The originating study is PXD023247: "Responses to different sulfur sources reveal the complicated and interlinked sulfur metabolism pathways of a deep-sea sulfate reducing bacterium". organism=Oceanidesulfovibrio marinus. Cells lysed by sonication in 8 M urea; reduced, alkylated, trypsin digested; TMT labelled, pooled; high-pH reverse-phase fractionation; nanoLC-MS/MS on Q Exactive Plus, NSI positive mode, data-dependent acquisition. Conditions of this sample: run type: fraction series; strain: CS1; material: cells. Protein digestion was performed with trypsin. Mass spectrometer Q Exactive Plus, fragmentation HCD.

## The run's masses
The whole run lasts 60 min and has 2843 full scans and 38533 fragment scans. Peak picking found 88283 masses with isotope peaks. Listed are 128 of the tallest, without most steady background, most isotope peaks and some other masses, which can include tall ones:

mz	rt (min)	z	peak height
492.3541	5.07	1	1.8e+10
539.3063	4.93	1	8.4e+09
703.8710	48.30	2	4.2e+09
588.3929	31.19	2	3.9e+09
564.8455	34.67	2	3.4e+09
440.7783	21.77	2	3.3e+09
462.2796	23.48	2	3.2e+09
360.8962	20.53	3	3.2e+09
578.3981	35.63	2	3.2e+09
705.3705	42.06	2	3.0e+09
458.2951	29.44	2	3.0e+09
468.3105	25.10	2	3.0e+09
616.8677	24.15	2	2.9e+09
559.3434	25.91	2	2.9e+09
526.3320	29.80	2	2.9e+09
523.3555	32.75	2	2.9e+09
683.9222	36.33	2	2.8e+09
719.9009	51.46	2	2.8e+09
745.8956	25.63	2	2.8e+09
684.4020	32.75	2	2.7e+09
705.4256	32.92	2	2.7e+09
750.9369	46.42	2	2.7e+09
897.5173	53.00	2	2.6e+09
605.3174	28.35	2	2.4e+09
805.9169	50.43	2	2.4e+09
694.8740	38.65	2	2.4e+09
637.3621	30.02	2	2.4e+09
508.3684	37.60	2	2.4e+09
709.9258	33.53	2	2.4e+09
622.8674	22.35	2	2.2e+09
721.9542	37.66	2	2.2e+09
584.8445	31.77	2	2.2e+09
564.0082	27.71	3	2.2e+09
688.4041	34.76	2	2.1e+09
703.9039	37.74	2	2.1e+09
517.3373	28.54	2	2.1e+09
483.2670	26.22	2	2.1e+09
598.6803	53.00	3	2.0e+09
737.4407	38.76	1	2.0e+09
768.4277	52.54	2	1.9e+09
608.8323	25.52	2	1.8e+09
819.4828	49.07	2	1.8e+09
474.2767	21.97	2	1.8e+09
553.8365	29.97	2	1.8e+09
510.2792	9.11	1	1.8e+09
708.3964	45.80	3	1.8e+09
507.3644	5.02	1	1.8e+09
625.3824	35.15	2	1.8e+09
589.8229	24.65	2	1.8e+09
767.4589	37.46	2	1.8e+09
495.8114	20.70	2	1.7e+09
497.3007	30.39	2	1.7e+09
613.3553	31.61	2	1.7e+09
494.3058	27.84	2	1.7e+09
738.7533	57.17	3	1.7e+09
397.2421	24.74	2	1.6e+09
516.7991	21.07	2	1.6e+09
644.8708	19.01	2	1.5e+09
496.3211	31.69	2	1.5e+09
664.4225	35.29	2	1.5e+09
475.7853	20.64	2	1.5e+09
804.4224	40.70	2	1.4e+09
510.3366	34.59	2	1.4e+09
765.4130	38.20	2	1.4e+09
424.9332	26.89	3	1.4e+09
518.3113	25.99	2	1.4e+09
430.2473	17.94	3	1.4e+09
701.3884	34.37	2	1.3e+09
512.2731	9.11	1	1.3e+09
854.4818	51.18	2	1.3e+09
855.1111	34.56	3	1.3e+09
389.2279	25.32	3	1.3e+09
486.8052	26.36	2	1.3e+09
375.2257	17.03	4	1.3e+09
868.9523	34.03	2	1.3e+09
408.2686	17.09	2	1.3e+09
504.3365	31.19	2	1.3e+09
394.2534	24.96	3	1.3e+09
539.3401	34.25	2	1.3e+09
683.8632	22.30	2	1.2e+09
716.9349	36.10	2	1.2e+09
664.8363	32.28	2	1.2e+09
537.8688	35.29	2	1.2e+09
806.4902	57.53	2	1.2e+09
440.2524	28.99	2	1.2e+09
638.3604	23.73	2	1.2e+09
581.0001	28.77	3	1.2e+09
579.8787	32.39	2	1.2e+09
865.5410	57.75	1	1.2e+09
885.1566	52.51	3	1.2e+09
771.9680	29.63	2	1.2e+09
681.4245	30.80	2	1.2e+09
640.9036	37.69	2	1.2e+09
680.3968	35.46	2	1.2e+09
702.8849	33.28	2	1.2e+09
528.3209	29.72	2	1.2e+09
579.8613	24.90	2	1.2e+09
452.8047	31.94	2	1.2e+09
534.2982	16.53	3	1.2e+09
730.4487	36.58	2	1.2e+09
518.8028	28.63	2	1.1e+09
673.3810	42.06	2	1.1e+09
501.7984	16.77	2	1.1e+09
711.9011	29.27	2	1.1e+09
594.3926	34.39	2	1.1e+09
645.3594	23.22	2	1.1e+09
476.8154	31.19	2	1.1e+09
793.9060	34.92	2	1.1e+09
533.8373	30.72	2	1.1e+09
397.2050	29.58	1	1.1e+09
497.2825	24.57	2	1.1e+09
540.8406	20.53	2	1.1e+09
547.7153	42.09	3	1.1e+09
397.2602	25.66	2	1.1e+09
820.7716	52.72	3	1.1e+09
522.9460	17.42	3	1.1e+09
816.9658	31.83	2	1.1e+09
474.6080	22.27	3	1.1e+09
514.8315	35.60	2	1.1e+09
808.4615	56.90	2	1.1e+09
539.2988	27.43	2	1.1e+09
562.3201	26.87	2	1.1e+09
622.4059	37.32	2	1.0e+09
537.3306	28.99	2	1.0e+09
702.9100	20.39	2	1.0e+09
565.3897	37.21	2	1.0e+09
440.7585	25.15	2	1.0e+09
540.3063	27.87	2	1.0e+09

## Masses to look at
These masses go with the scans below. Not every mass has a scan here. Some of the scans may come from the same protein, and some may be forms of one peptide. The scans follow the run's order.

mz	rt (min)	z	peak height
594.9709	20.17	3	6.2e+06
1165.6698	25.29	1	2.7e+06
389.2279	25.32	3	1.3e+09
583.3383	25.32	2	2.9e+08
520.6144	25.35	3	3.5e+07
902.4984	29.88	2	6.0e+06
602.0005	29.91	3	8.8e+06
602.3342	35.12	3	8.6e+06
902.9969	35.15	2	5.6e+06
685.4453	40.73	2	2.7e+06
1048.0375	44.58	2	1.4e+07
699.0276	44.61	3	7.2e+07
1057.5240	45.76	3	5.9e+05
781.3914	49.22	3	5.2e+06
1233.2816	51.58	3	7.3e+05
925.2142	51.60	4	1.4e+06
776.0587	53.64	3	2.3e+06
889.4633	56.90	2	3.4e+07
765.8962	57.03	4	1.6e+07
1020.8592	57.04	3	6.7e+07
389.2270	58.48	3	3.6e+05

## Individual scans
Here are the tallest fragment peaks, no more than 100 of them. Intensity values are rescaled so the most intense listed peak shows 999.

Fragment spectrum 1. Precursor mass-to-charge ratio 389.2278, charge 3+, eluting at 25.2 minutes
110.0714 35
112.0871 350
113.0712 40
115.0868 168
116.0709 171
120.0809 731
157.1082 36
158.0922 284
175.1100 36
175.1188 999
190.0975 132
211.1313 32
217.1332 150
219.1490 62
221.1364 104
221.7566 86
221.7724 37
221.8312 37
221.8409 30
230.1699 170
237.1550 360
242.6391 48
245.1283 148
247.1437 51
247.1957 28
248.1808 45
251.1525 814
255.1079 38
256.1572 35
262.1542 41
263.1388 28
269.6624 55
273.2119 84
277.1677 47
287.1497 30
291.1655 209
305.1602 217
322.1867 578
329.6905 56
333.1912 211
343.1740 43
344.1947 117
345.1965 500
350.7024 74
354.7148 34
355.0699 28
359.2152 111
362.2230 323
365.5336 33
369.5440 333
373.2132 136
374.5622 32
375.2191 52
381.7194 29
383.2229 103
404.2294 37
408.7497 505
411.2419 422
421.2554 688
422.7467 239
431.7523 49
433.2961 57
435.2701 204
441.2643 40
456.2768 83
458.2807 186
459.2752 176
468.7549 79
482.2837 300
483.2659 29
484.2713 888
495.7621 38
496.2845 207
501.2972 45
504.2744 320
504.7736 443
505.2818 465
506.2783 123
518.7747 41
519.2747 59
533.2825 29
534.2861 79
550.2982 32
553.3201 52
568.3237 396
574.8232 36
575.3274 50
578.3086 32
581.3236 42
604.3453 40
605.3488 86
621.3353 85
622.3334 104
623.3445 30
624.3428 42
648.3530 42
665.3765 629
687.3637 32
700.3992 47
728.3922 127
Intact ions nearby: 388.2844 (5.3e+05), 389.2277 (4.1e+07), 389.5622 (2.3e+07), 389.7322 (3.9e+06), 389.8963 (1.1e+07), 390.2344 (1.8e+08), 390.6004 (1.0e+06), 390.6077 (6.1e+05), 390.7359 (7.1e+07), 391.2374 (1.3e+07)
Suggested sequence: (tmt)-DRPFVFR
ID confidence: confident
Marked peaks:
immonium R-NH3: 112.0871
immonium F: 120.0809
y1-H2O: 157.1082
y1-NH3: 158.0922
y1: 175.1188
y3++: 211.1313
int. PF-CO: 217.1332
int. FV-CO: 219.1490
intact tag: 230.1699
b2-NH3++: 242.6391
int. PF: 245.1283
int. FV: 247.1437
b2++: 251.1525
b3-NH3++: 291.1655
y2-NH3: 305.1602
y2: 322.1867
y5++: 333.1912
int. PFV: 344.1947
b1: 345.1965
b4++: 373.2132
precursor-H2O+++: 383.2229
y3-NH3: 404.2294
y6++: 411.2419
y3: 421.2554
b5++: 422.7467
b2-NH3: 484.2713
b6++: 496.2845
b2: 501.2972
y4: 568.3237
b3-NH3: 581.3236
y5-NH3: 648.3530
y5: 665.3765
b4-NH3: 728.3922

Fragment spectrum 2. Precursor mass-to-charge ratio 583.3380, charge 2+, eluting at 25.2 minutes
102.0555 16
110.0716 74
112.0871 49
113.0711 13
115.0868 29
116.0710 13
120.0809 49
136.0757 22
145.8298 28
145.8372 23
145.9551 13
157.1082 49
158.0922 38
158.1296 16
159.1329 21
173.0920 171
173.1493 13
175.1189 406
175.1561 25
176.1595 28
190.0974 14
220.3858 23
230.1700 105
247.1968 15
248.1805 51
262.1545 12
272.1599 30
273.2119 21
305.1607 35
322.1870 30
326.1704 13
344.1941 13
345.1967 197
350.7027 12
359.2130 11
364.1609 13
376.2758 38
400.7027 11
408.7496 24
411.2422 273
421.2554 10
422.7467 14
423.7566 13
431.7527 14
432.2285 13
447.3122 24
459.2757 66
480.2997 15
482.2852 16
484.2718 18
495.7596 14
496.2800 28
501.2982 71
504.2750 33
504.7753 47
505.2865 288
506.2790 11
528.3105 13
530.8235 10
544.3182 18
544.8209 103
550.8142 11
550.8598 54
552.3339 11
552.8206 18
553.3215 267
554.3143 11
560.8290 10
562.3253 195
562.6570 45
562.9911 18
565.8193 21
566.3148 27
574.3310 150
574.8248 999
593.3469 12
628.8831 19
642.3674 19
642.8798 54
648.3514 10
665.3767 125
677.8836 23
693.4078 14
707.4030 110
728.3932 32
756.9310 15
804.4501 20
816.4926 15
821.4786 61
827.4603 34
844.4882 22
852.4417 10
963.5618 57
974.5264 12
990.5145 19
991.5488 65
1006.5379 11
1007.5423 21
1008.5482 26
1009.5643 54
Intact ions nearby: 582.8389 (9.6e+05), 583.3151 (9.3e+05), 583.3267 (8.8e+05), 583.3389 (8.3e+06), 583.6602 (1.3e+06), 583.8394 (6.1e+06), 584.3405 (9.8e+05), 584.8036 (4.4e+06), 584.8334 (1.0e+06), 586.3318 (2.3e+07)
The same neutral mass as scan 1, in a different charge state and at about the same time. The peaks in common include scan 1's b2, b5++, b6++, y1, y2, y3, y5 and y6++.
Suggested sequence: (tmt)-DRPFVFR
ID confidence: fairly confident
Marked peaks:
immonium R-NH3: 112.0871
immonium F: 120.0809
y1-H2O: 157.1082
y1-NH3: 158.0922
y1: 175.1189
intact tag: 230.1700
y2-NH3: 305.1607
y2: 322.1870
int. PFV: 344.1941
b1: 345.1967
y6++: 411.2422
y3: 421.2554
b5++: 422.7467
b2-NH3: 484.2718
b6++: 496.2800
b2: 501.2982
precursor-H2O++: 574.3310
precursor-NH3++: 574.8248
y5-NH3: 648.3514
y5: 665.3767
b4-NH3: 728.3932
y6-NH3: 804.4501
a5: 816.4926
y6: 821.4786
b5-NH3: 827.4603
b5: 844.4882
a6: 963.5618
b6-NH3: 974.5264
b6: 991.5488

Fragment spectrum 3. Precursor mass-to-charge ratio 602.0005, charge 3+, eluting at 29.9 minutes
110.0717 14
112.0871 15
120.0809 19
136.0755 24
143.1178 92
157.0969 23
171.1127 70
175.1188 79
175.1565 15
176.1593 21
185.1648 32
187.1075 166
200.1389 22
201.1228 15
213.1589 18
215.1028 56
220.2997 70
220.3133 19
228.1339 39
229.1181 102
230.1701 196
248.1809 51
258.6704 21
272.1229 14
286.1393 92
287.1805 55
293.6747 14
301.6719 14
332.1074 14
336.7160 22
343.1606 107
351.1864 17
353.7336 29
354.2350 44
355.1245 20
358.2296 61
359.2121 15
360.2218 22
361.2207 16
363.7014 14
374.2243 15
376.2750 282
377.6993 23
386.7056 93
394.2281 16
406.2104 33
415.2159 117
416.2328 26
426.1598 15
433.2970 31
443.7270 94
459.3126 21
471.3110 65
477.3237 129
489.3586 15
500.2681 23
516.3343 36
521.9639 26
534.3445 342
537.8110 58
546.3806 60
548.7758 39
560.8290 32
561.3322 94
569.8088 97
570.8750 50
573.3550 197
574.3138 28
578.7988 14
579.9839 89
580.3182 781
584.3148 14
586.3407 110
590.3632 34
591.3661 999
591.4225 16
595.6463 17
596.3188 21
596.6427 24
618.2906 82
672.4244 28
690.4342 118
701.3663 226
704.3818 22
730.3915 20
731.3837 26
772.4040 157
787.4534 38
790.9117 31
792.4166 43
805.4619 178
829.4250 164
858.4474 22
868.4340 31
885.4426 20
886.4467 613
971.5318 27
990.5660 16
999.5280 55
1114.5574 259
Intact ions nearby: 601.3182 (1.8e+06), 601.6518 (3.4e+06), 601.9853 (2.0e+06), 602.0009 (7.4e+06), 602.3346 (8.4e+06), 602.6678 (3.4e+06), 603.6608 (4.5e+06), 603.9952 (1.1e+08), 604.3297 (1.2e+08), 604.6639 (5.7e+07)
Suggested sequence: (tmt)-QIN(deam)DAGGIDVGGTK(tmt)
ID confidence: confident
Marked peaks:
int. GI-CO: 143.1178
int. VG: 157.0969
int. GI: 171.1127
int. DV-CO: 187.1075
int. IN(deam)-CO: 201.1228
int. DV: 215.1028
int. GGI: 228.1339
int. IN(deam): 229.1181
intact tag: 230.1701
y3-H2O++: 258.6704
int. DVG: 272.1229
int. GID: 286.1393
y4-H2O++: 287.1805
y5-H2O++: 336.7160
int. GGID: 343.1606
b1: 358.2296
y1: 376.2750
y6-H2O++: 394.2281
y2-H2O: 459.3126
b2: 471.3110
y2: 477.3237
y3-H2O: 516.3343
y3: 534.3445
y4-H2O: 573.3550
b3: 586.3407
y4: 591.3661
precursor-NH3+++: 596.3188
y5-H2O: 672.4244
y5: 690.4342
b4: 701.3663
b5: 772.4040
y6-H2O: 787.4534
y6: 805.4619
b6: 829.4250
a7: 858.4474
b7-H2O: 868.4340
b7: 886.4467
a8: 971.5318
b8: 999.5280
b9: 1114.5574

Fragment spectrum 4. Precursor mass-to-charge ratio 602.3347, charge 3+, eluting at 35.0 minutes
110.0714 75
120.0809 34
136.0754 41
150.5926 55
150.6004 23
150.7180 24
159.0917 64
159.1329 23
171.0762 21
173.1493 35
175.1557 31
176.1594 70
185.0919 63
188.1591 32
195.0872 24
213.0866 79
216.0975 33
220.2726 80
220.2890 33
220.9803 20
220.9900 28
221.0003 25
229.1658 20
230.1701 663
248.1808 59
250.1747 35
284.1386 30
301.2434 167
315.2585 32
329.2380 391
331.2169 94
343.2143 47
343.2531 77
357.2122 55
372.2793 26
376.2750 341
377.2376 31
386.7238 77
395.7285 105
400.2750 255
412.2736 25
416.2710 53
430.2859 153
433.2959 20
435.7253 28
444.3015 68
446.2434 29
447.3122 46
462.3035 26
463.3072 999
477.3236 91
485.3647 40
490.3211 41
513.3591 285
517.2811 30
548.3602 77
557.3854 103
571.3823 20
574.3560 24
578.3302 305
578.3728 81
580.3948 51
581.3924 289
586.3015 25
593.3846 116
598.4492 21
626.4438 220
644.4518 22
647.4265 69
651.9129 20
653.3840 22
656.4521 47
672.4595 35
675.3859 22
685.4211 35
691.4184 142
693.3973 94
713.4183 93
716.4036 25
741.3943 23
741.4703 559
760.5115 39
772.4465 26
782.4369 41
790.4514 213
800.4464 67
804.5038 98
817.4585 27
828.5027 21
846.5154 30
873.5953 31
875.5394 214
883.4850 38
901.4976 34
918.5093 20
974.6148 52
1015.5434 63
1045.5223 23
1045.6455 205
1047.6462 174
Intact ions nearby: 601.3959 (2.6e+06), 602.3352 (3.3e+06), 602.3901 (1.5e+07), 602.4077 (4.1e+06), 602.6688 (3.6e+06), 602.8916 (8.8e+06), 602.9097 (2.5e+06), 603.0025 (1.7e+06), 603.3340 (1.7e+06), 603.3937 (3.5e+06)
Suggested sequence: (tmt)-ISPWSTNPDTTK(tmt)
ID confidence: confident
Marked peaks:
immonium W: 159.0917
intact tag: 230.1701
a1: 315.2585
b1: 343.2531
y1: 376.2750
y5-H2O++: 386.7238
y5++: 395.7285
b2-H2O: 412.2736
b2: 430.2859
y2: 477.3236
y3: 578.3728
y4-H2O: 675.3859
a4: 685.4211
y4: 693.3973
b4: 713.4183
y5-H2O: 772.4465
b5-H2O: 782.4369
y5: 790.4514
b5: 800.4464
b6-H2O: 883.4850
b6: 901.4976
b7: 1015.5434

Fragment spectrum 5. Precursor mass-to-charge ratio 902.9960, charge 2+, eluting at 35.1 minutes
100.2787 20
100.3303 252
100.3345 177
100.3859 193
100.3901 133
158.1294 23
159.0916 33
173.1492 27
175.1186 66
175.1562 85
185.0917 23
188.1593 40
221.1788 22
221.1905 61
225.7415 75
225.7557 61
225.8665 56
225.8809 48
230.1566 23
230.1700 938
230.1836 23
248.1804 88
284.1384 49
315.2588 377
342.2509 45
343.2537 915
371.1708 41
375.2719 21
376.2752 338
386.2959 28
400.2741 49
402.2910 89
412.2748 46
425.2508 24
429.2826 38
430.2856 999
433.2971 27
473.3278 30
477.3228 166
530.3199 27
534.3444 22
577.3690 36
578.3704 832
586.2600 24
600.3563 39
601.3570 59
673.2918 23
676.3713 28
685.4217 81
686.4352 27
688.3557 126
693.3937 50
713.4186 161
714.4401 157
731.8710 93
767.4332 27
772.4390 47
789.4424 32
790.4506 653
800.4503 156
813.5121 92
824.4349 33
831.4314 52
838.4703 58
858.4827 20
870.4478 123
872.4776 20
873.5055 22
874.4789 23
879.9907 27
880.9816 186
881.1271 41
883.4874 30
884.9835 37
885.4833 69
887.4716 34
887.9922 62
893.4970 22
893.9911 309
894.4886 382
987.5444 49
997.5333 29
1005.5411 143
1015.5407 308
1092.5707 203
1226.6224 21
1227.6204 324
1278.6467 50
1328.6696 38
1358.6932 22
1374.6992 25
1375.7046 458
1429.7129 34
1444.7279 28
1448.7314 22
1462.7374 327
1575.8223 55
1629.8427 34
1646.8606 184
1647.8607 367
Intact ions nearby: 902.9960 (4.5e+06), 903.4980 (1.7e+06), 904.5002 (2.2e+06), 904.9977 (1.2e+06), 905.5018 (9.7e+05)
Same neutral mass as scan 4, in a different charge state and at about the same time. The peaks in common include that scan's b4, b5, b7, y1, y2, y3, y4 and y5.
Suggested sequence: (tmt)-ISPWSTNPDTTK(tmt)
ID confidence: confident
Marked peaks:
immonium W: 159.0916
int. SP: 185.0917
intact tag: 230.1700
int. PW: 284.1384
a1: 315.2588
b1: 343.2537
int. SPW: 371.1708
y1: 376.2752
a2: 402.2910
b2-H2O: 412.2748
b2: 430.2856
y2: 477.3228
y3: 578.3704
int. PWSTN: 586.2600
y4-NH3: 676.3713
a4: 685.4217
y10++: 688.3557
y4: 693.3937
b4: 713.4186
y11++: 731.8710
y5-H2O: 772.4390
y5: 790.4506
b5: 800.4503
b6-H2O: 883.4874
y6-NH3: 887.4716
precursor-H2O++: 893.9911
precursor-NH3++: 894.4886
a7: 987.5444
b7-H2O: 997.5333
y7: 1005.5411
b7: 1015.5407
y8: 1092.5707
b9: 1227.6204
y9: 1278.6467
b10: 1328.6696
y10: 1375.7046
b11: 1429.7129
y11-H2O: 1444.7279
y11: 1462.7374

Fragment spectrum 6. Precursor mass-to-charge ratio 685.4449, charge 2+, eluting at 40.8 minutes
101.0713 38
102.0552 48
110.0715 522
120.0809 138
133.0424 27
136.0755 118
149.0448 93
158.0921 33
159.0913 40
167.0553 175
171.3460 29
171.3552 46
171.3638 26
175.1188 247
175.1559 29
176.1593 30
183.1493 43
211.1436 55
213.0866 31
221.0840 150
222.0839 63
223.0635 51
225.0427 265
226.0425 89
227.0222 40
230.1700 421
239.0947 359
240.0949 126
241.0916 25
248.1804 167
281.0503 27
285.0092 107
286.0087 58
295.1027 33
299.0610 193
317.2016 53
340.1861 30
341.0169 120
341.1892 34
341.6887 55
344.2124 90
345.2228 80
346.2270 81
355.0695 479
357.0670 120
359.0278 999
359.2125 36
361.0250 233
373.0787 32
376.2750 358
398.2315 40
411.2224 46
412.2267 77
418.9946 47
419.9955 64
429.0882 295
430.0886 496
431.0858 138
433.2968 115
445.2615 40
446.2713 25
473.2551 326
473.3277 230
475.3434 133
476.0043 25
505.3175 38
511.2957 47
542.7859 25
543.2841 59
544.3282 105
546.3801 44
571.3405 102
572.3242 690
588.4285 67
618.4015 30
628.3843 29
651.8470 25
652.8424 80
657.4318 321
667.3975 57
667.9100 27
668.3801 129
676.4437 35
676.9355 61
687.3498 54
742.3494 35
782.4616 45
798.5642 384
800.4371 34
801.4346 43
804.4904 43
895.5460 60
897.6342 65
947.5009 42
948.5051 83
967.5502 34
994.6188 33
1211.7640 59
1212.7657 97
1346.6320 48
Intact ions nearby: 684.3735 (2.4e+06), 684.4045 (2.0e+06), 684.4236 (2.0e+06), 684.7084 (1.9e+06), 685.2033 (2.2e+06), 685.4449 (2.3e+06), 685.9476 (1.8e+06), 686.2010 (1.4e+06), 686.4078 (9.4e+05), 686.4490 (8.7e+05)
Suggested sequence: (tmt)-NEVPLIVK(tmt)
ID confidence: confident
Marked peaks:
immonium E: 102.0552
intact tag: 230.1700
b1: 344.2124
y1: 376.2750
a2: 445.2615
b2: 473.2551
y2: 475.3434
a3: 544.3282
b3: 572.3242
y3: 588.4285
precursor-H2O++: 676.4437
precursor-NH3++: 676.9355
b5: 782.4616
y5: 798.5642
b6: 895.5460
y6: 897.6342
b7: 994.6188

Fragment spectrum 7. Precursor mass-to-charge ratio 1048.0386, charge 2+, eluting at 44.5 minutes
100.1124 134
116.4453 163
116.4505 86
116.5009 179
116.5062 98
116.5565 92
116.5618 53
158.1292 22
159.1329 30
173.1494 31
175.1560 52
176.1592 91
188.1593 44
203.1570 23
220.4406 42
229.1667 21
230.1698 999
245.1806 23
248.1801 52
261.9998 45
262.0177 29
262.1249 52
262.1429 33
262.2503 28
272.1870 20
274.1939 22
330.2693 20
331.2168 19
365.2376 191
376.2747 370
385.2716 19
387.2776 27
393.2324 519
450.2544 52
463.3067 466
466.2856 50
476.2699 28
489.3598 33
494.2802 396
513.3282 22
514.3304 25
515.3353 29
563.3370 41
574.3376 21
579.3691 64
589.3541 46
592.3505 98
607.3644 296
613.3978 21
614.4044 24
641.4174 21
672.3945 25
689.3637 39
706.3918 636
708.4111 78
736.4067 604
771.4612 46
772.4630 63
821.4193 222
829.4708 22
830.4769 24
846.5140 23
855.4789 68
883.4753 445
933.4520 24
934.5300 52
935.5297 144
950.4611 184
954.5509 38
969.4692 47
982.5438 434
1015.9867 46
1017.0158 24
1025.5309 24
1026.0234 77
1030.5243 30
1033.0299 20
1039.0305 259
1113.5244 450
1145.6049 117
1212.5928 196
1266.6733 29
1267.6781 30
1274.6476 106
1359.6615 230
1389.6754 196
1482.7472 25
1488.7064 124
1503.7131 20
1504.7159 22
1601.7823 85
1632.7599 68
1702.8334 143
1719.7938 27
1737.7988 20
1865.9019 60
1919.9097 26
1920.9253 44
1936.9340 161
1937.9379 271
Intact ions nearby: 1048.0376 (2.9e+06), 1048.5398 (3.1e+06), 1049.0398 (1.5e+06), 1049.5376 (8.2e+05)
Suggested sequence: (tmt)-YTLEFVYEDNESK(tmt)
ID confidence: confident
Marked peaks:
intact tag: 230.1698
a1: 365.2376
y1: 376.2747
b1: 393.2324
y2: 463.3067
a2: 466.2856
b2-H2O: 476.2699
b2: 494.2802
y3-H2O: 574.3376
a3: 579.3691
b3-H2O: 589.3541
y3: 592.3505
b3: 607.3644
y4-NH3: 689.3637
y4: 706.3918
a4: 708.4111
b4: 736.4067
y5: 821.4193
a5: 855.4789
b5: 883.4753
y6: 950.4611
a6: 954.5509
b6: 982.5438
precursor-H2O++: 1039.0305
y7: 1113.5244
b7: 1145.6049
y8: 1212.5928
b8: 1274.6476
y9: 1359.6615
b9: 1389.6754
y10: 1488.7064
b10: 1503.7131
b10 M+1: 1504.7159
y11: 1601.7823
b11: 1632.7599
y12: 1702.8334
b12: 1719.7938

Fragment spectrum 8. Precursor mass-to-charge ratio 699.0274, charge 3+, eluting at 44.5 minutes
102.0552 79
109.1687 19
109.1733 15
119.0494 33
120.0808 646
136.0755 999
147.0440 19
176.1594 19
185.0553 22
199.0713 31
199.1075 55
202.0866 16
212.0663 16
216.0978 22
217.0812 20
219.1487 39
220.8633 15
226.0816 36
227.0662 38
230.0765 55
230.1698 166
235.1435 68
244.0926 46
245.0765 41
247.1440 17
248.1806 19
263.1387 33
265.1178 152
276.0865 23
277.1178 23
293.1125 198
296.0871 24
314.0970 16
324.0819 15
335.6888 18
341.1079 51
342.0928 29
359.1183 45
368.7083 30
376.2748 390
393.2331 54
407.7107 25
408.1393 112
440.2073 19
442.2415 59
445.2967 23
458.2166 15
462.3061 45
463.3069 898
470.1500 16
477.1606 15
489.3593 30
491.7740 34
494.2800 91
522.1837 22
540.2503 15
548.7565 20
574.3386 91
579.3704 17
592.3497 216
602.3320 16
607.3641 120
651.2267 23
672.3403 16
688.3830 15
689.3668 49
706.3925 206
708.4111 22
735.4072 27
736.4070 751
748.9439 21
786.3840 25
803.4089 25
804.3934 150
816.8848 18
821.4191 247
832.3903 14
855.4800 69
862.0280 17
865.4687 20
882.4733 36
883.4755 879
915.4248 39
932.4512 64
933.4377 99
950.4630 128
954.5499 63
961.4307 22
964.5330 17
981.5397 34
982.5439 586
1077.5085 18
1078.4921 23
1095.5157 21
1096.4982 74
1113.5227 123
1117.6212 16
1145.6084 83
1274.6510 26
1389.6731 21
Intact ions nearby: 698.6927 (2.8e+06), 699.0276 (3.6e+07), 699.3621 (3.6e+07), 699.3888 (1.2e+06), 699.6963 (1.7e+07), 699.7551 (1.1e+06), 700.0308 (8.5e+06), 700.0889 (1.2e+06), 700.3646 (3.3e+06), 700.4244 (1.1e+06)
The same neutral mass as scan 7, in a different charge state and at about the same time. The peaks in common include that scan's b9, y1, y2, y3, y4, y5, y6 and y7.
Suggested sequence: (tmt)-YTLEFVYEDNESK(tmt)
ID confidence: confident
Marked peaks:
immonium E: 102.0552
immonium F: 120.0808
immonium Y: 136.0755
int. ES-H2O: 199.0713
int. NE-CO: 216.0978
int. ES: 217.0812
int. FV-CO: 219.1487
int. NE-H2O: 226.0816
int. ED-H2O: 227.0662
int. DN: 230.0765
intact tag: 230.1698
int. VY-CO: 235.1435
int. NE: 244.0926
int. ED: 245.0765
int. FV: 247.1440
int. VY: 263.1387
int. YE-CO: 265.1178
int. EF: 277.1178
int. YE: 293.1125
int. EDN-H2O: 341.1079
int. EDN: 359.1183
y1: 376.2748
b1: 393.2331
int. YED: 408.1393
y2-H2O: 445.2967
y2: 463.3069
b2: 494.2800
int. YEDN: 522.1837
y7-NH3++: 548.7565
y3-H2O: 574.3386
a3: 579.3704
y3: 592.3497
b3: 607.3641
y4-H2O: 688.3830
y4-NH3: 689.3668
y4: 706.3925
a4: 708.4111
b4: 736.4070
y5-H2O: 803.4089
y5-NH3: 804.3934
y5: 821.4191
a5: 855.4800
b5-H2O: 865.4687
b5: 883.4755
y6-H2O: 932.4512
y6-NH3: 933.4377
y6: 950.4630
a6: 954.5499
b6-H2O: 964.5330
b6: 982.5439
y7-H2O: 1095.5157
y7-NH3: 1096.4982
y7: 1113.5227
b7: 1145.6084
b8: 1274.6510
b9: 1389.6731

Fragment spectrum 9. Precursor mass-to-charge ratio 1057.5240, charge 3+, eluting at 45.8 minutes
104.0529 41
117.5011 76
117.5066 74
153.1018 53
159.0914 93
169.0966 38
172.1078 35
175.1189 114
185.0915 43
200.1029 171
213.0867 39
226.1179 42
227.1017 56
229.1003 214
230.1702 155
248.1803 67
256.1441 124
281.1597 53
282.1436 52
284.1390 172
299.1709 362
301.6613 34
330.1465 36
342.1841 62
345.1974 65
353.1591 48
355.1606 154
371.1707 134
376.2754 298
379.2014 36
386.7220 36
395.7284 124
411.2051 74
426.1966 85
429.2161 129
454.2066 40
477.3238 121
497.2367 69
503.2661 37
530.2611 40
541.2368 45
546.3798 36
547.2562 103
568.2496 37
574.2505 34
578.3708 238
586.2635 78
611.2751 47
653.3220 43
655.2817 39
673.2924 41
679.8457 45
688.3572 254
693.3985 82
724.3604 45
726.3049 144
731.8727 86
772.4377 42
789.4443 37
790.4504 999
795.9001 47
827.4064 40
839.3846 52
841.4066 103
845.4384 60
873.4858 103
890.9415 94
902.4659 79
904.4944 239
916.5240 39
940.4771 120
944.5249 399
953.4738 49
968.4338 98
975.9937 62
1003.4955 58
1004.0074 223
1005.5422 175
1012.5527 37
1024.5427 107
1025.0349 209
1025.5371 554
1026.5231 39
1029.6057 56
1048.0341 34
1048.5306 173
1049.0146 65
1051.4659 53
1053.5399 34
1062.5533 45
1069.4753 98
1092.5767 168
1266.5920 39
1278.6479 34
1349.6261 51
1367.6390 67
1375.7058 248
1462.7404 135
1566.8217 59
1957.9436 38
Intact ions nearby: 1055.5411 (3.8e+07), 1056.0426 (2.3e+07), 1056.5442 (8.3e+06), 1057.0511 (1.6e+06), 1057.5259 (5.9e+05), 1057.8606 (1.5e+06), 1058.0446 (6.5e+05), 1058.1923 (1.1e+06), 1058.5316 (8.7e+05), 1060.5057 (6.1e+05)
Compared with scan 4, the neutral mass is about 1365.57 Da heavier. Shared peaks include scan 4's y1, y2, y3, y4, y5 and y5++.
Suggested sequence: QAVPAGEAANDLETPMISPWSTNPDTTK(tmt)
ID confidence: confident
Marked peaks:
immonium M: 104.0529
immonium W: 159.0914
int. PA: 169.0966
a2: 172.1078
int. SP: 185.0915
b2: 200.1029
int. PD: 213.0867
int. PAG: 226.1179
int. PM: 229.1003
intact tag: 230.1702
int. PW-CO: 256.1441
b3-H2O: 281.1597
b3-NH3: 282.1436
int. PW: 284.1390
b3: 299.1709
int. TPM: 330.1465
int. PMI: 342.1841
int. SPW-H2O: 353.1591
int. PAGE: 355.1606
int. SPW: 371.1707
y1: 376.2754
b4-NH3: 379.2014
y5-H2O++: 386.7220
y5++: 395.7284
int. PAGEA: 426.1966
int. PMIS: 429.2161
y2: 477.3238
int. PAGEAA: 497.2367
y3: 578.3708
int. PWSTN: 586.2635
b7: 653.3220
y10-NH3++: 679.8457
y10++: 688.3572
y4: 693.3985
b8: 724.3604
y11++: 731.8727
y5-H2O: 772.4377
y5: 790.4504
y14++: 902.4659
y6: 904.4944
y7: 1005.5422
y8: 1092.5767
b13: 1266.5920
y9: 1278.6479
b14-H2O: 1349.6261
b14: 1367.6390
y10: 1375.7058
y11: 1462.7404

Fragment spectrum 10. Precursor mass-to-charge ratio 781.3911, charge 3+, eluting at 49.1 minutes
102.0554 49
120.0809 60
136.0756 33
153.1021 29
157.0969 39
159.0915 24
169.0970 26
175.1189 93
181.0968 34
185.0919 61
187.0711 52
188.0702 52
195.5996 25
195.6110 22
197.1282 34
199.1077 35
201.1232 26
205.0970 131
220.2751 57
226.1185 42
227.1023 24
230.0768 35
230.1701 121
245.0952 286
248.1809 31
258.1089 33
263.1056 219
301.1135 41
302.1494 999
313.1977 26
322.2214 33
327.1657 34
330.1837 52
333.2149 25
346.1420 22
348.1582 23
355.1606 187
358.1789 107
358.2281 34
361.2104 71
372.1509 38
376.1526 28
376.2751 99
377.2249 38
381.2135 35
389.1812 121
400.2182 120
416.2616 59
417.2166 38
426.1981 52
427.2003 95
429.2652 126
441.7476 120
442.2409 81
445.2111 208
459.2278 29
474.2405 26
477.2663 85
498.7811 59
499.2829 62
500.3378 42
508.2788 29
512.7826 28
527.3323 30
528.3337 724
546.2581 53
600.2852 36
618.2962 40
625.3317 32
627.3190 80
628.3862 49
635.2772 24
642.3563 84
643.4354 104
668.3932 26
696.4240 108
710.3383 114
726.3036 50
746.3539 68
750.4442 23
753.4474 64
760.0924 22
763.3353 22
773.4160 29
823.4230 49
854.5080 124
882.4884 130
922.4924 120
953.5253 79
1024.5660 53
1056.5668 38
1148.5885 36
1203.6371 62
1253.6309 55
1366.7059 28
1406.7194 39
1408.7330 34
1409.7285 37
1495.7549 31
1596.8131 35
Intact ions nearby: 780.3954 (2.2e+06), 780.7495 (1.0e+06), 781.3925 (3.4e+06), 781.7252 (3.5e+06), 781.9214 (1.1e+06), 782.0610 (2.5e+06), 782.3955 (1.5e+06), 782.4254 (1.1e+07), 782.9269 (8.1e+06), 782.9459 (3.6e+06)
Suggested sequence: (tmt)-QAVPAGEAANDLETPM(ox)ISPW
ID confidence: fairly confident
Marked peaks:
immonium E: 102.0554
immonium W: 159.0915
y1: 205.0970
int. PAG: 226.1185
intact tag: 230.1701
int. AGE: 258.1089
int. AND: 301.1135
y2: 302.1494
int. TPM(ox): 346.1420
int. M(ox)IS: 348.1582
int. PAGE: 355.1606
int. PM(ox)I: 358.1789
b1: 358.2281
int. AAND: 372.1509
y3: 389.1812
int. PAGEA: 426.1981
b2: 429.2652
int. PM(ox)IS: 445.2111
int. TPM(ox)I: 459.2278
a3: 500.3378
b3: 528.3337
b5: 696.4240
y6: 746.3539
b6: 753.4474
b7: 882.4884
b8: 953.5253
b9: 1024.5660
b11: 1253.6309
b12: 1366.7059
b13: 1495.7549
b14: 1596.8131

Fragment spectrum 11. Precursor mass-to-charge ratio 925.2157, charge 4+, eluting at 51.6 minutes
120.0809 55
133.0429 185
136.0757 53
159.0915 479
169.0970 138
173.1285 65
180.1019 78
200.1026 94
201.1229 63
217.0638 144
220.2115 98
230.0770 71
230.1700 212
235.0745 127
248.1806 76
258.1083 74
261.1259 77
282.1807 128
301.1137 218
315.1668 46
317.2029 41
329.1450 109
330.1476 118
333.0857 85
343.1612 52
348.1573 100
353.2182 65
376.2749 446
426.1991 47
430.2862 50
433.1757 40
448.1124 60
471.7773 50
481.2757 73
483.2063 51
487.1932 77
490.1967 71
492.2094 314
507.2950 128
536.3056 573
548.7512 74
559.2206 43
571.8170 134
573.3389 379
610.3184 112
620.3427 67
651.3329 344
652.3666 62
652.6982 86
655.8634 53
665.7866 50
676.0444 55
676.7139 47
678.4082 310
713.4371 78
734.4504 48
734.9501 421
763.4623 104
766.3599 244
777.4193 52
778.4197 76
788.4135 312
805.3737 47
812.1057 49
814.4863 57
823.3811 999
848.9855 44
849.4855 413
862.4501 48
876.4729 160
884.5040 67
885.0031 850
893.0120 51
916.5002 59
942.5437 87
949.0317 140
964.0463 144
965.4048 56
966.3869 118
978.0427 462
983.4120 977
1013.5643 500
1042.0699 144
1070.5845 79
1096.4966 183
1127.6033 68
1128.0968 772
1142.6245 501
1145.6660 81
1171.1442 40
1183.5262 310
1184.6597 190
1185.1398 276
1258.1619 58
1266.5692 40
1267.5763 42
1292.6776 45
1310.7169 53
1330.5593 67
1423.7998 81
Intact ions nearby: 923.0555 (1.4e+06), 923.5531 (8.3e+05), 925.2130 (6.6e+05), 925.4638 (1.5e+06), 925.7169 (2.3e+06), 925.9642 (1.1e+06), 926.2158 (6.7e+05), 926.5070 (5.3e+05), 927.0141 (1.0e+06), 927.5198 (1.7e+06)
Suggested sequence: (tmt)-SLGWDK(tmt)PIIGGDAWAGGDLM(ox)SLC(cam)GDDC(cam)K(tmt)
ID confidence: confident
Marked peaks:
immonium C(cam): 133.0429
immonium W: 159.0915
int. SL-CO: 173.1285
int. SL: 201.1229
int. M(ox)S-H2O: 217.0638
int. GGD: 230.0770
intact tag: 230.1700
int. M(ox)S: 235.0745
int. LM(ox): 261.1259
int. GGDA: 301.1137
b1: 317.2029
int. LM(ox)S-H2O: 330.1476
int. C(cam)GD: 333.0857
int. IGGD: 343.1612
int. LM(ox)S: 348.1573
y1: 376.2749
b2: 430.2862
int. GDLM(ox): 433.1757
int. C(cam)GDD: 448.1124
y6-H2O++: 483.2063
y6++: 492.2094
y2: 536.3056
y7++: 548.7512
b6++: 573.3389
y3: 651.3329
y9++: 665.7866
b8++: 678.4082
b9++: 734.9501
b10++: 763.4623
y4: 766.3599
b5: 788.4135
y5-H2O: 805.3737
y5: 823.3811
b12++: 849.4855
b13++: 885.0031
y6-NH3: 966.3869
b14++: 978.0427
y6: 983.4120
b15++: 1013.5643
b16++: 1042.0699
b17++: 1070.5845
y7: 1096.4966
b18++: 1128.0968
b6: 1145.6660
y8: 1183.5262
b20++: 1258.1619
y9-CH4SO: 1266.5692
y9-CH4SO M+1: 1267.5763
b21-H2O++: 1292.6776
y9: 1330.5593

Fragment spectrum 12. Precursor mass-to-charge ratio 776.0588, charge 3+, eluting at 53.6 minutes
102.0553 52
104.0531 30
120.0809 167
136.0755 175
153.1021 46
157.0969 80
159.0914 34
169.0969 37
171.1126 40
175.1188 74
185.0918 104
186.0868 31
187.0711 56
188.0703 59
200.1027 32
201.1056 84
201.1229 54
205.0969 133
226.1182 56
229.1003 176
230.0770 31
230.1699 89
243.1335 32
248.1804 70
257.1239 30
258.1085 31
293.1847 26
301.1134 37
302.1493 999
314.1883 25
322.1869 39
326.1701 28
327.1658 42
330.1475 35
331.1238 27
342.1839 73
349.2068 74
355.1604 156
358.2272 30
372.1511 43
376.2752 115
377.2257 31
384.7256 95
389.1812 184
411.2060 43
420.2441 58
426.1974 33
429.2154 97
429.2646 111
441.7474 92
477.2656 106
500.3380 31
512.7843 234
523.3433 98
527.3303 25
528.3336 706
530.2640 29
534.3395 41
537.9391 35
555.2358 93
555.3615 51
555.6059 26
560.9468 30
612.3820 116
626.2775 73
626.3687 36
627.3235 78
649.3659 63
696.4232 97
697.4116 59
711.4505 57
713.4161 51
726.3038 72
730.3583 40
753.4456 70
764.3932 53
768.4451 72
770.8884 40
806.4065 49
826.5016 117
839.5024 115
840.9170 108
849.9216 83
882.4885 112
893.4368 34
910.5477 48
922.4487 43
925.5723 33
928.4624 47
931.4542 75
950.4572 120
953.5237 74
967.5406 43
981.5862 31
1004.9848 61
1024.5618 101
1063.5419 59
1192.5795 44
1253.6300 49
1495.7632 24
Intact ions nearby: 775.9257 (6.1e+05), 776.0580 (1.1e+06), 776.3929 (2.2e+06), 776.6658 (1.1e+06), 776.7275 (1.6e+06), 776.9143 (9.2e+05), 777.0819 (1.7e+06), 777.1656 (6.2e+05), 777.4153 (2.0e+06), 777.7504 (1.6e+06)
Against scan 10, this peptide measures about 16.00 Da lighter. Recurring here: scan 10's b7, b8, b9, b11, b13, y1, y2 and y3. Shifted by that mass: scan 10's y6 to 730.3583.
Suggested sequence: (tmt)-QAVPAGEAANDLETPMISPW
ID confidence: confident
Marked peaks:
immonium E: 102.0553
immonium M: 104.0531
immonium W: 159.0914
y1: 205.0969
int. PAG: 226.1182
intact tag: 230.1699
int. AAN: 257.1239
int. AGE: 258.1085
int. AND: 301.1134
y2: 302.1493
int. TPM: 330.1475
int. PMI: 342.1839
int. PAGE: 355.1604
b1: 358.2272
int. AAND: 372.1511
y3: 389.1812
int. PAGEA: 426.1974
int. PMIS: 429.2154
b2: 429.2646
a3: 500.3380
b3: 528.3336
b5: 696.4232
y6: 730.3583
b6: 753.4456
b7: 882.4885
b8: 953.5237
b9: 1024.5618
b11: 1253.6300
b13: 1495.7632

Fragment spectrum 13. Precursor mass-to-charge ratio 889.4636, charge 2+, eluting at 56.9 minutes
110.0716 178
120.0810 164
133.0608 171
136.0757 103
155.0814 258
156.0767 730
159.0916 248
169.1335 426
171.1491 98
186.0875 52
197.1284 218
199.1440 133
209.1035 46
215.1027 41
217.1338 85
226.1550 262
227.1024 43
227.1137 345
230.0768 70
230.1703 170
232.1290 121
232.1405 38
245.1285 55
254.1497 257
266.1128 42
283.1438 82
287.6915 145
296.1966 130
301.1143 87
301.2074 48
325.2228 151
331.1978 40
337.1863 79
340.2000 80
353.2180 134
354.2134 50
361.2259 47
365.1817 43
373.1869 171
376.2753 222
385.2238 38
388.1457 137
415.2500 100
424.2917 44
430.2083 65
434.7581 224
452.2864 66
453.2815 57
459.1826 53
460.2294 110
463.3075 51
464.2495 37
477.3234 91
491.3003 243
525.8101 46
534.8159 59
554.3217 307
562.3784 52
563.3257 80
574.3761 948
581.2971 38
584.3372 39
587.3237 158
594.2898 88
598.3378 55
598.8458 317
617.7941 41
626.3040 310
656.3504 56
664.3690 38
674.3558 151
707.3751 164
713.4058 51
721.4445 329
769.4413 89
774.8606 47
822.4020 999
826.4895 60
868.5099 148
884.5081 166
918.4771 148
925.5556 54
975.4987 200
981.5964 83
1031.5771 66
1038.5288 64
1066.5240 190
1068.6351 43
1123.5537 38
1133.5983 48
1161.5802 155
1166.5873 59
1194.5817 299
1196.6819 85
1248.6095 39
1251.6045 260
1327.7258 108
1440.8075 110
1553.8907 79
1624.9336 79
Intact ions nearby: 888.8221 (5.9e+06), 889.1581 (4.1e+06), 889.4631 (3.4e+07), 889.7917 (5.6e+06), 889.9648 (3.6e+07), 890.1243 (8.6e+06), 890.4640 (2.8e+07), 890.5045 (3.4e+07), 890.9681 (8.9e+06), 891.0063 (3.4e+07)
Suggested sequence: (tmt)-GC(cam)FLDPFQGPVVVN
ID confidence: confident
Marked peaks:
immonium F: 120.0810
y1: 133.0608
y2-NH3: 215.1027
intact tag: 230.1703
y2: 232.1290
y3: 331.1978
y6: 584.3372
b3: 594.2898
b4: 707.3751
b5: 822.4020
a7: 1038.5288
b7: 1066.5240
a8: 1166.5873
b8: 1194.5817
b9: 1251.6045

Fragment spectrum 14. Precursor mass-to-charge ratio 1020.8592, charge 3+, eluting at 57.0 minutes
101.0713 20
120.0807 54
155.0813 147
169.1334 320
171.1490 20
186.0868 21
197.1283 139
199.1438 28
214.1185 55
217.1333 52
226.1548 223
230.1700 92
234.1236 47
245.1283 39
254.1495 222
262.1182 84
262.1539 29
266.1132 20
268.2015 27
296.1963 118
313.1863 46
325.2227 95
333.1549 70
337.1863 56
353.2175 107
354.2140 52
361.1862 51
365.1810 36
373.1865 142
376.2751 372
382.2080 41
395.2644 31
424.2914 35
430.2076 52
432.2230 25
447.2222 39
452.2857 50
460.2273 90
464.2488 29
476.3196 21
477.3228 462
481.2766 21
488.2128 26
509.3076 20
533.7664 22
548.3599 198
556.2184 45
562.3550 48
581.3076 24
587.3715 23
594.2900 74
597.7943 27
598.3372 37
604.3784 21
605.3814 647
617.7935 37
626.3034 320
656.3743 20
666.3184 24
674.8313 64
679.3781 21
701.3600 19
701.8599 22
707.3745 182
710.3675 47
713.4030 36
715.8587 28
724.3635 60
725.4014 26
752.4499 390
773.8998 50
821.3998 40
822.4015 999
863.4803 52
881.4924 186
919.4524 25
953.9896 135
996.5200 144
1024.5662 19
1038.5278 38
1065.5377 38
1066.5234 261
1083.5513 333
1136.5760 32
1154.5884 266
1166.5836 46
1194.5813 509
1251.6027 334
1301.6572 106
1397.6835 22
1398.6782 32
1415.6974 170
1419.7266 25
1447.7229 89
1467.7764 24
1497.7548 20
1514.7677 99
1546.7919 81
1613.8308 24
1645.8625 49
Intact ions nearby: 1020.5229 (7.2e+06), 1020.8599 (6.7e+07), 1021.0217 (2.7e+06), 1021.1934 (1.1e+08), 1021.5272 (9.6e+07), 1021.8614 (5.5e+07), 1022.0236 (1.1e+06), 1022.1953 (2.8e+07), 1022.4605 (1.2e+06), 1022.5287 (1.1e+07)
Relative to scan 13, this peptide measures about 1282.64 Da heavier. The peaks in common include that scan's b3, b4, b5, b7, b8 and b9. Moved by the same mass: that scan's y1 to 1415.6974 (y11 here), y2 to 1514.7677 (y12 here), y3 to 1613.8308 (y13 here).
Suggested sequence: (tmt)-GC(cam)FLDPFQGPVVVNFASDEFGATK(tmt)
ID confidence: confident
Marked peaks:
immonium Q: 101.0713
immonium F: 120.0807
int. GP: 155.0813
int. PV-CO: 169.1334
int. VV-CO: 171.1490
int. QG: 186.0868
int. PV: 197.1283
int. VV: 199.1438
int. VN: 214.1185
int. PF-CO: 217.1333
intact tag: 230.1700
int. NF-CO: 234.1236
int. PF: 245.1283
int. GPV: 254.1495
int. NF: 262.1182
int. PVV: 296.1963
int. VVN: 313.1863
int. FQG: 333.1549
int. GPVV: 353.2175
int. VNF: 361.1862
int. PFQ: 373.1865
y1: 376.2751
int. QGPV: 382.2080
int. PVVV: 395.2644
int. PFQG: 430.2076
int. VNFA: 432.2230
b2: 447.2222
y2: 477.3228
int. DPFQ: 488.2128
int. PVVVN: 509.3076
y8-NH3++: 533.7664
y3: 548.3599
y4-H2O: 587.3715
b3: 594.2900
y4: 605.3814
int. PVVVNF: 656.3743
a4: 679.3781
b4: 707.3745
y5: 752.4499
b5: 822.4015
y6-H2O: 863.4803
y6: 881.4924
b6: 919.4524
y7: 996.5200
a7: 1038.5278
y8-H2O: 1065.5377
b7: 1066.5234
y8: 1083.5513
y9-H2O: 1136.5760
y9: 1154.5884
a8: 1166.5836
b8: 1194.5813
b9: 1251.6027
y10: 1301.6572
y11-H2O: 1397.6835
y11-NH3: 1398.6782
y11: 1415.6974
a11: 1419.7266
b11: 1447.7229
y12-NH3: 1497.7548
y12: 1514.7677
b12: 1546.7919
y13: 1613.8308
b13: 1645.8625

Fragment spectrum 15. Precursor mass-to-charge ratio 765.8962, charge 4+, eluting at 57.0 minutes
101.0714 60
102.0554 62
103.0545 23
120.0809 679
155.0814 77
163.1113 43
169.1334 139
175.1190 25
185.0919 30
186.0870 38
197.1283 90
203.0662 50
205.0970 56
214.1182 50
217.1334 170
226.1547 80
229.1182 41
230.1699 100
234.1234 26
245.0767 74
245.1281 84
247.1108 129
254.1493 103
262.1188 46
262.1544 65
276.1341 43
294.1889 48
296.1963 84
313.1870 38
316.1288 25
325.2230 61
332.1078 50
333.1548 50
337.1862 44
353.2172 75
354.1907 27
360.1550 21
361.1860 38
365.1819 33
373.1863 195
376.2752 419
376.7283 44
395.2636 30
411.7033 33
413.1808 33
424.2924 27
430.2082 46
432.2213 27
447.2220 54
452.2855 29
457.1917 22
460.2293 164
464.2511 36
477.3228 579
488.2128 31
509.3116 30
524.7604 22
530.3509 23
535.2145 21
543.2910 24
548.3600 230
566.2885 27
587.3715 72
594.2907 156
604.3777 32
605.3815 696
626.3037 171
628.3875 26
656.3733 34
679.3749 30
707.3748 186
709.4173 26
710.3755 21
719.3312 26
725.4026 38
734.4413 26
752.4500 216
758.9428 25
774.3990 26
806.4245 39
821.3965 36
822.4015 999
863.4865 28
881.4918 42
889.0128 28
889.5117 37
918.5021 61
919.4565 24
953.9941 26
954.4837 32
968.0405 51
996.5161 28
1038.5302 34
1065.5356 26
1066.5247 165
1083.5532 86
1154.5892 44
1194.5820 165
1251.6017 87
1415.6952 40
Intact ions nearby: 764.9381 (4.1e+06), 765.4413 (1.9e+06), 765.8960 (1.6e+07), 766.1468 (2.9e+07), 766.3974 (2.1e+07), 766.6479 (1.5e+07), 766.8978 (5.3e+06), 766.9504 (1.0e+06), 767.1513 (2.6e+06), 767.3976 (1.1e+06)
Same neutral mass as scan 14, at another charge and at about the same time. Shared peaks include that scan's y3, y4, y5, y6, y7, y8, y9 and y11.
Suggested sequence: (tmt)-GC(cam)FLDPFQGPVVVNFASDEFGATK(tmt)
ID confidence: confident
Marked peaks:
immonium Q: 101.0714
immonium E: 102.0554
immonium F: 120.0809
int. GP: 155.0814
int. PV-CO: 169.1334
int. QG: 186.0870
int. PV: 197.1283
int. SD: 203.0662
int. FG: 205.0970
int. VN: 214.1182
int. PF-CO: 217.1334
int. LD: 229.1182
intact tag: 230.1699
int. NF-CO: 234.1234
int. DE: 245.0767
int. PF: 245.1281
int. GPV: 254.1493
int. NF: 262.1188
int. FQ: 276.1341
y4-H2O++: 294.1889
int. PVV: 296.1963
int. VVN: 313.1870
int. SDE: 332.1078
int. FQG: 333.1548
int. GPVV: 353.2172
int. DPF: 360.1550
int. VNF: 361.1860
int. PFQ: 373.1863
y1: 376.2752
y5++: 376.7283
int. PVVV: 395.2636
int. PFQG: 430.2082
int. VNFA: 432.2213
b2: 447.2220
y2: 477.3228
int. DPFQ: 488.2128
int. PVVVN: 509.3116
y3-H2O: 530.3509
y3: 548.3600
y4-H2O: 587.3715
b3: 594.2907
y4: 605.3815
int. PVVVNF: 656.3733
a4: 679.3749
b4: 707.3748
y5-H2O: 734.4413
y5: 752.4500
b5: 822.4015
y6-H2O: 863.4865
y6: 881.4918
b6: 919.4565
y7: 996.5161
a7: 1038.5302
y8-H2O: 1065.5356
b7: 1066.5247
y8: 1083.5532
y9: 1154.5892
b8: 1194.5820
b9: 1251.6017
y11: 1415.6952

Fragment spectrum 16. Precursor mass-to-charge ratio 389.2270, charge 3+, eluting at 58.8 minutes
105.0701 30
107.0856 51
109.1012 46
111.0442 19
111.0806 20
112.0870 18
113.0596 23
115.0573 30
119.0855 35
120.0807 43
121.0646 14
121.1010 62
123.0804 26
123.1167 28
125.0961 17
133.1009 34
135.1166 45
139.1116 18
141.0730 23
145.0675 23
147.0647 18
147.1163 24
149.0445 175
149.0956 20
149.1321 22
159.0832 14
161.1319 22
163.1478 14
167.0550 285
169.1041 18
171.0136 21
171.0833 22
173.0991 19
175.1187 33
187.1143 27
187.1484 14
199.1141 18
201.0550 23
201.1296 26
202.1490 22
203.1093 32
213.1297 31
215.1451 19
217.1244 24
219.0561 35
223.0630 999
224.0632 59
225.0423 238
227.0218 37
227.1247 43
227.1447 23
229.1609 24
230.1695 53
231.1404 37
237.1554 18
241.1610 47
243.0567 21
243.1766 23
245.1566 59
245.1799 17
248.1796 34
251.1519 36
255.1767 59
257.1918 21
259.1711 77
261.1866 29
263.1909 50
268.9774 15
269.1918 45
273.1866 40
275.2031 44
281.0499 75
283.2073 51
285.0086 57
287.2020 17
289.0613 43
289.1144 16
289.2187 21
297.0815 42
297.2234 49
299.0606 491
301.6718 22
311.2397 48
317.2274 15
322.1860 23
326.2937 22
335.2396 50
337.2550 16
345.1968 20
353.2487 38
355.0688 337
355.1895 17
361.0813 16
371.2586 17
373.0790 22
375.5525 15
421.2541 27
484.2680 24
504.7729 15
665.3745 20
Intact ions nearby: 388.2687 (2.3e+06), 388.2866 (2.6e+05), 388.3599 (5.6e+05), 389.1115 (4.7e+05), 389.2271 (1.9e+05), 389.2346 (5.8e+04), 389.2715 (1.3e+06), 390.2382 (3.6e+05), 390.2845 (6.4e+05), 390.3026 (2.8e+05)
The same neutral mass as scan 2, at another charge, but 34 min later. The peaks in common include scan 2's b1, y1, y2, y3 and y5.
Suggested sequence: (tmt)-DRPFVFR
ID confidence: fairly confident
Marked peaks:
immonium R-NH3: 112.0870
immonium F: 120.0807
y1: 175.1187
intact tag: 230.1695
b2++: 251.1519
y2: 322.1860
b1: 345.1968
y3: 421.2541
b2-NH3: 484.2680
y5: 665.3745

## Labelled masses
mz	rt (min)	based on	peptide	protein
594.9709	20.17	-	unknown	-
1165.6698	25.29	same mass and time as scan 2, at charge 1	(tmt)-DRPFVFR	ABC transporter substrate-binding protein (A0A6P1ZF97)
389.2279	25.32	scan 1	(tmt)-DRPFVFR	ABC transporter substrate-binding protein (A0A6P1ZF97)
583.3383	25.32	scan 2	(tmt)-DRPFVFR	ABC transporter substrate-binding protein (A0A6P1ZF97)
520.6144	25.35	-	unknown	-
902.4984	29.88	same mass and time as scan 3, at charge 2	(tmt)-QIN(deam)DAGGIDVGGTK(tmt)	ABC transporter substrate-binding protein (A0A6P1ZF97)
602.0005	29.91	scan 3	(tmt)-QIN(deam)DAGGIDVGGTK(tmt)	ABC transporter substrate-binding protein (A0A6P1ZF97)
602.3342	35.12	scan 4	(tmt)-ISPWSTNPDTTK(tmt)	ABC transporter substrate-binding protein (A0A6P1ZF97)
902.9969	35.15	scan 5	(tmt)-ISPWSTNPDTTK(tmt)	ABC transporter substrate-binding protein (A0A6P1ZF97)
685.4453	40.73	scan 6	(tmt)-NEVPLIVK(tmt)	ABC transporter substrate-binding protein (A0A6P1ZF97)
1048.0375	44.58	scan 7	(tmt)-YTLEFVYEDNESK(tmt)	ABC transporter substrate-binding protein (A0A6P1ZF97)
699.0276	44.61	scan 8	(tmt)-YTLEFVYEDNESK(tmt)	ABC transporter substrate-binding protein (A0A6P1ZF97)
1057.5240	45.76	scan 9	QAVPAGEAANDLETPMISPWSTNPDTTK(tmt)	ABC transporter substrate-binding protein (A0A6P1ZF97)
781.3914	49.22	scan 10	(tmt)-QAVPAGEAANDLETPM(ox)ISPW	ABC transporter substrate-binding protein (A0A6P1ZF97)
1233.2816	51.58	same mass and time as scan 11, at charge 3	(tmt)-SLGWDK(tmt)PIIGGDAWAGGDLM(ox)SLC(cam)GDDC(cam)K(tmt)	ABC transporter substrate-binding protein (A0A6P1ZF97)
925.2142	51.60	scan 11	(tmt)-SLGWDK(tmt)PIIGGDAWAGGDLM(ox)SLC(cam)GDDC(cam)K(tmt)	ABC transporter substrate-binding protein (A0A6P1ZF97)
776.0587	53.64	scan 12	(tmt)-QAVPAGEAANDLETPMISPW	ABC transporter substrate-binding protein (A0A6P1ZF97)
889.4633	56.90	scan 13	(tmt)-GC(cam)FLDPFQGPVVVN	ABC transporter substrate-binding protein (A0A6P1ZF97)
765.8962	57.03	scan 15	(tmt)-GC(cam)FLDPFQGPVVVNFASDEFGATK(tmt)	ABC transporter substrate-binding protein (A0A6P1ZF97)
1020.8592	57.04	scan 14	(tmt)-GC(cam)FLDPFQGPVVVNFASDEFGATK(tmt)	ABC transporter substrate-binding protein (A0A6P1ZF97)
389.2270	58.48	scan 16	(tmt)-DRPFVFR	ABC transporter substrate-binding protein (A0A6P1ZF97)

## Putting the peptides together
- Scans 1, 2, 3, 4, 5, 6, 7, 8, 9, 10, 11, 12, 13, 14, 15 and 16: 10 peptides of ABC transporter substrate-binding protein (DQK91_13695, A0A6P1ZF97). These scans cover residues 53-79, 107-165, 232-239 and 243-270 of its 385 residues.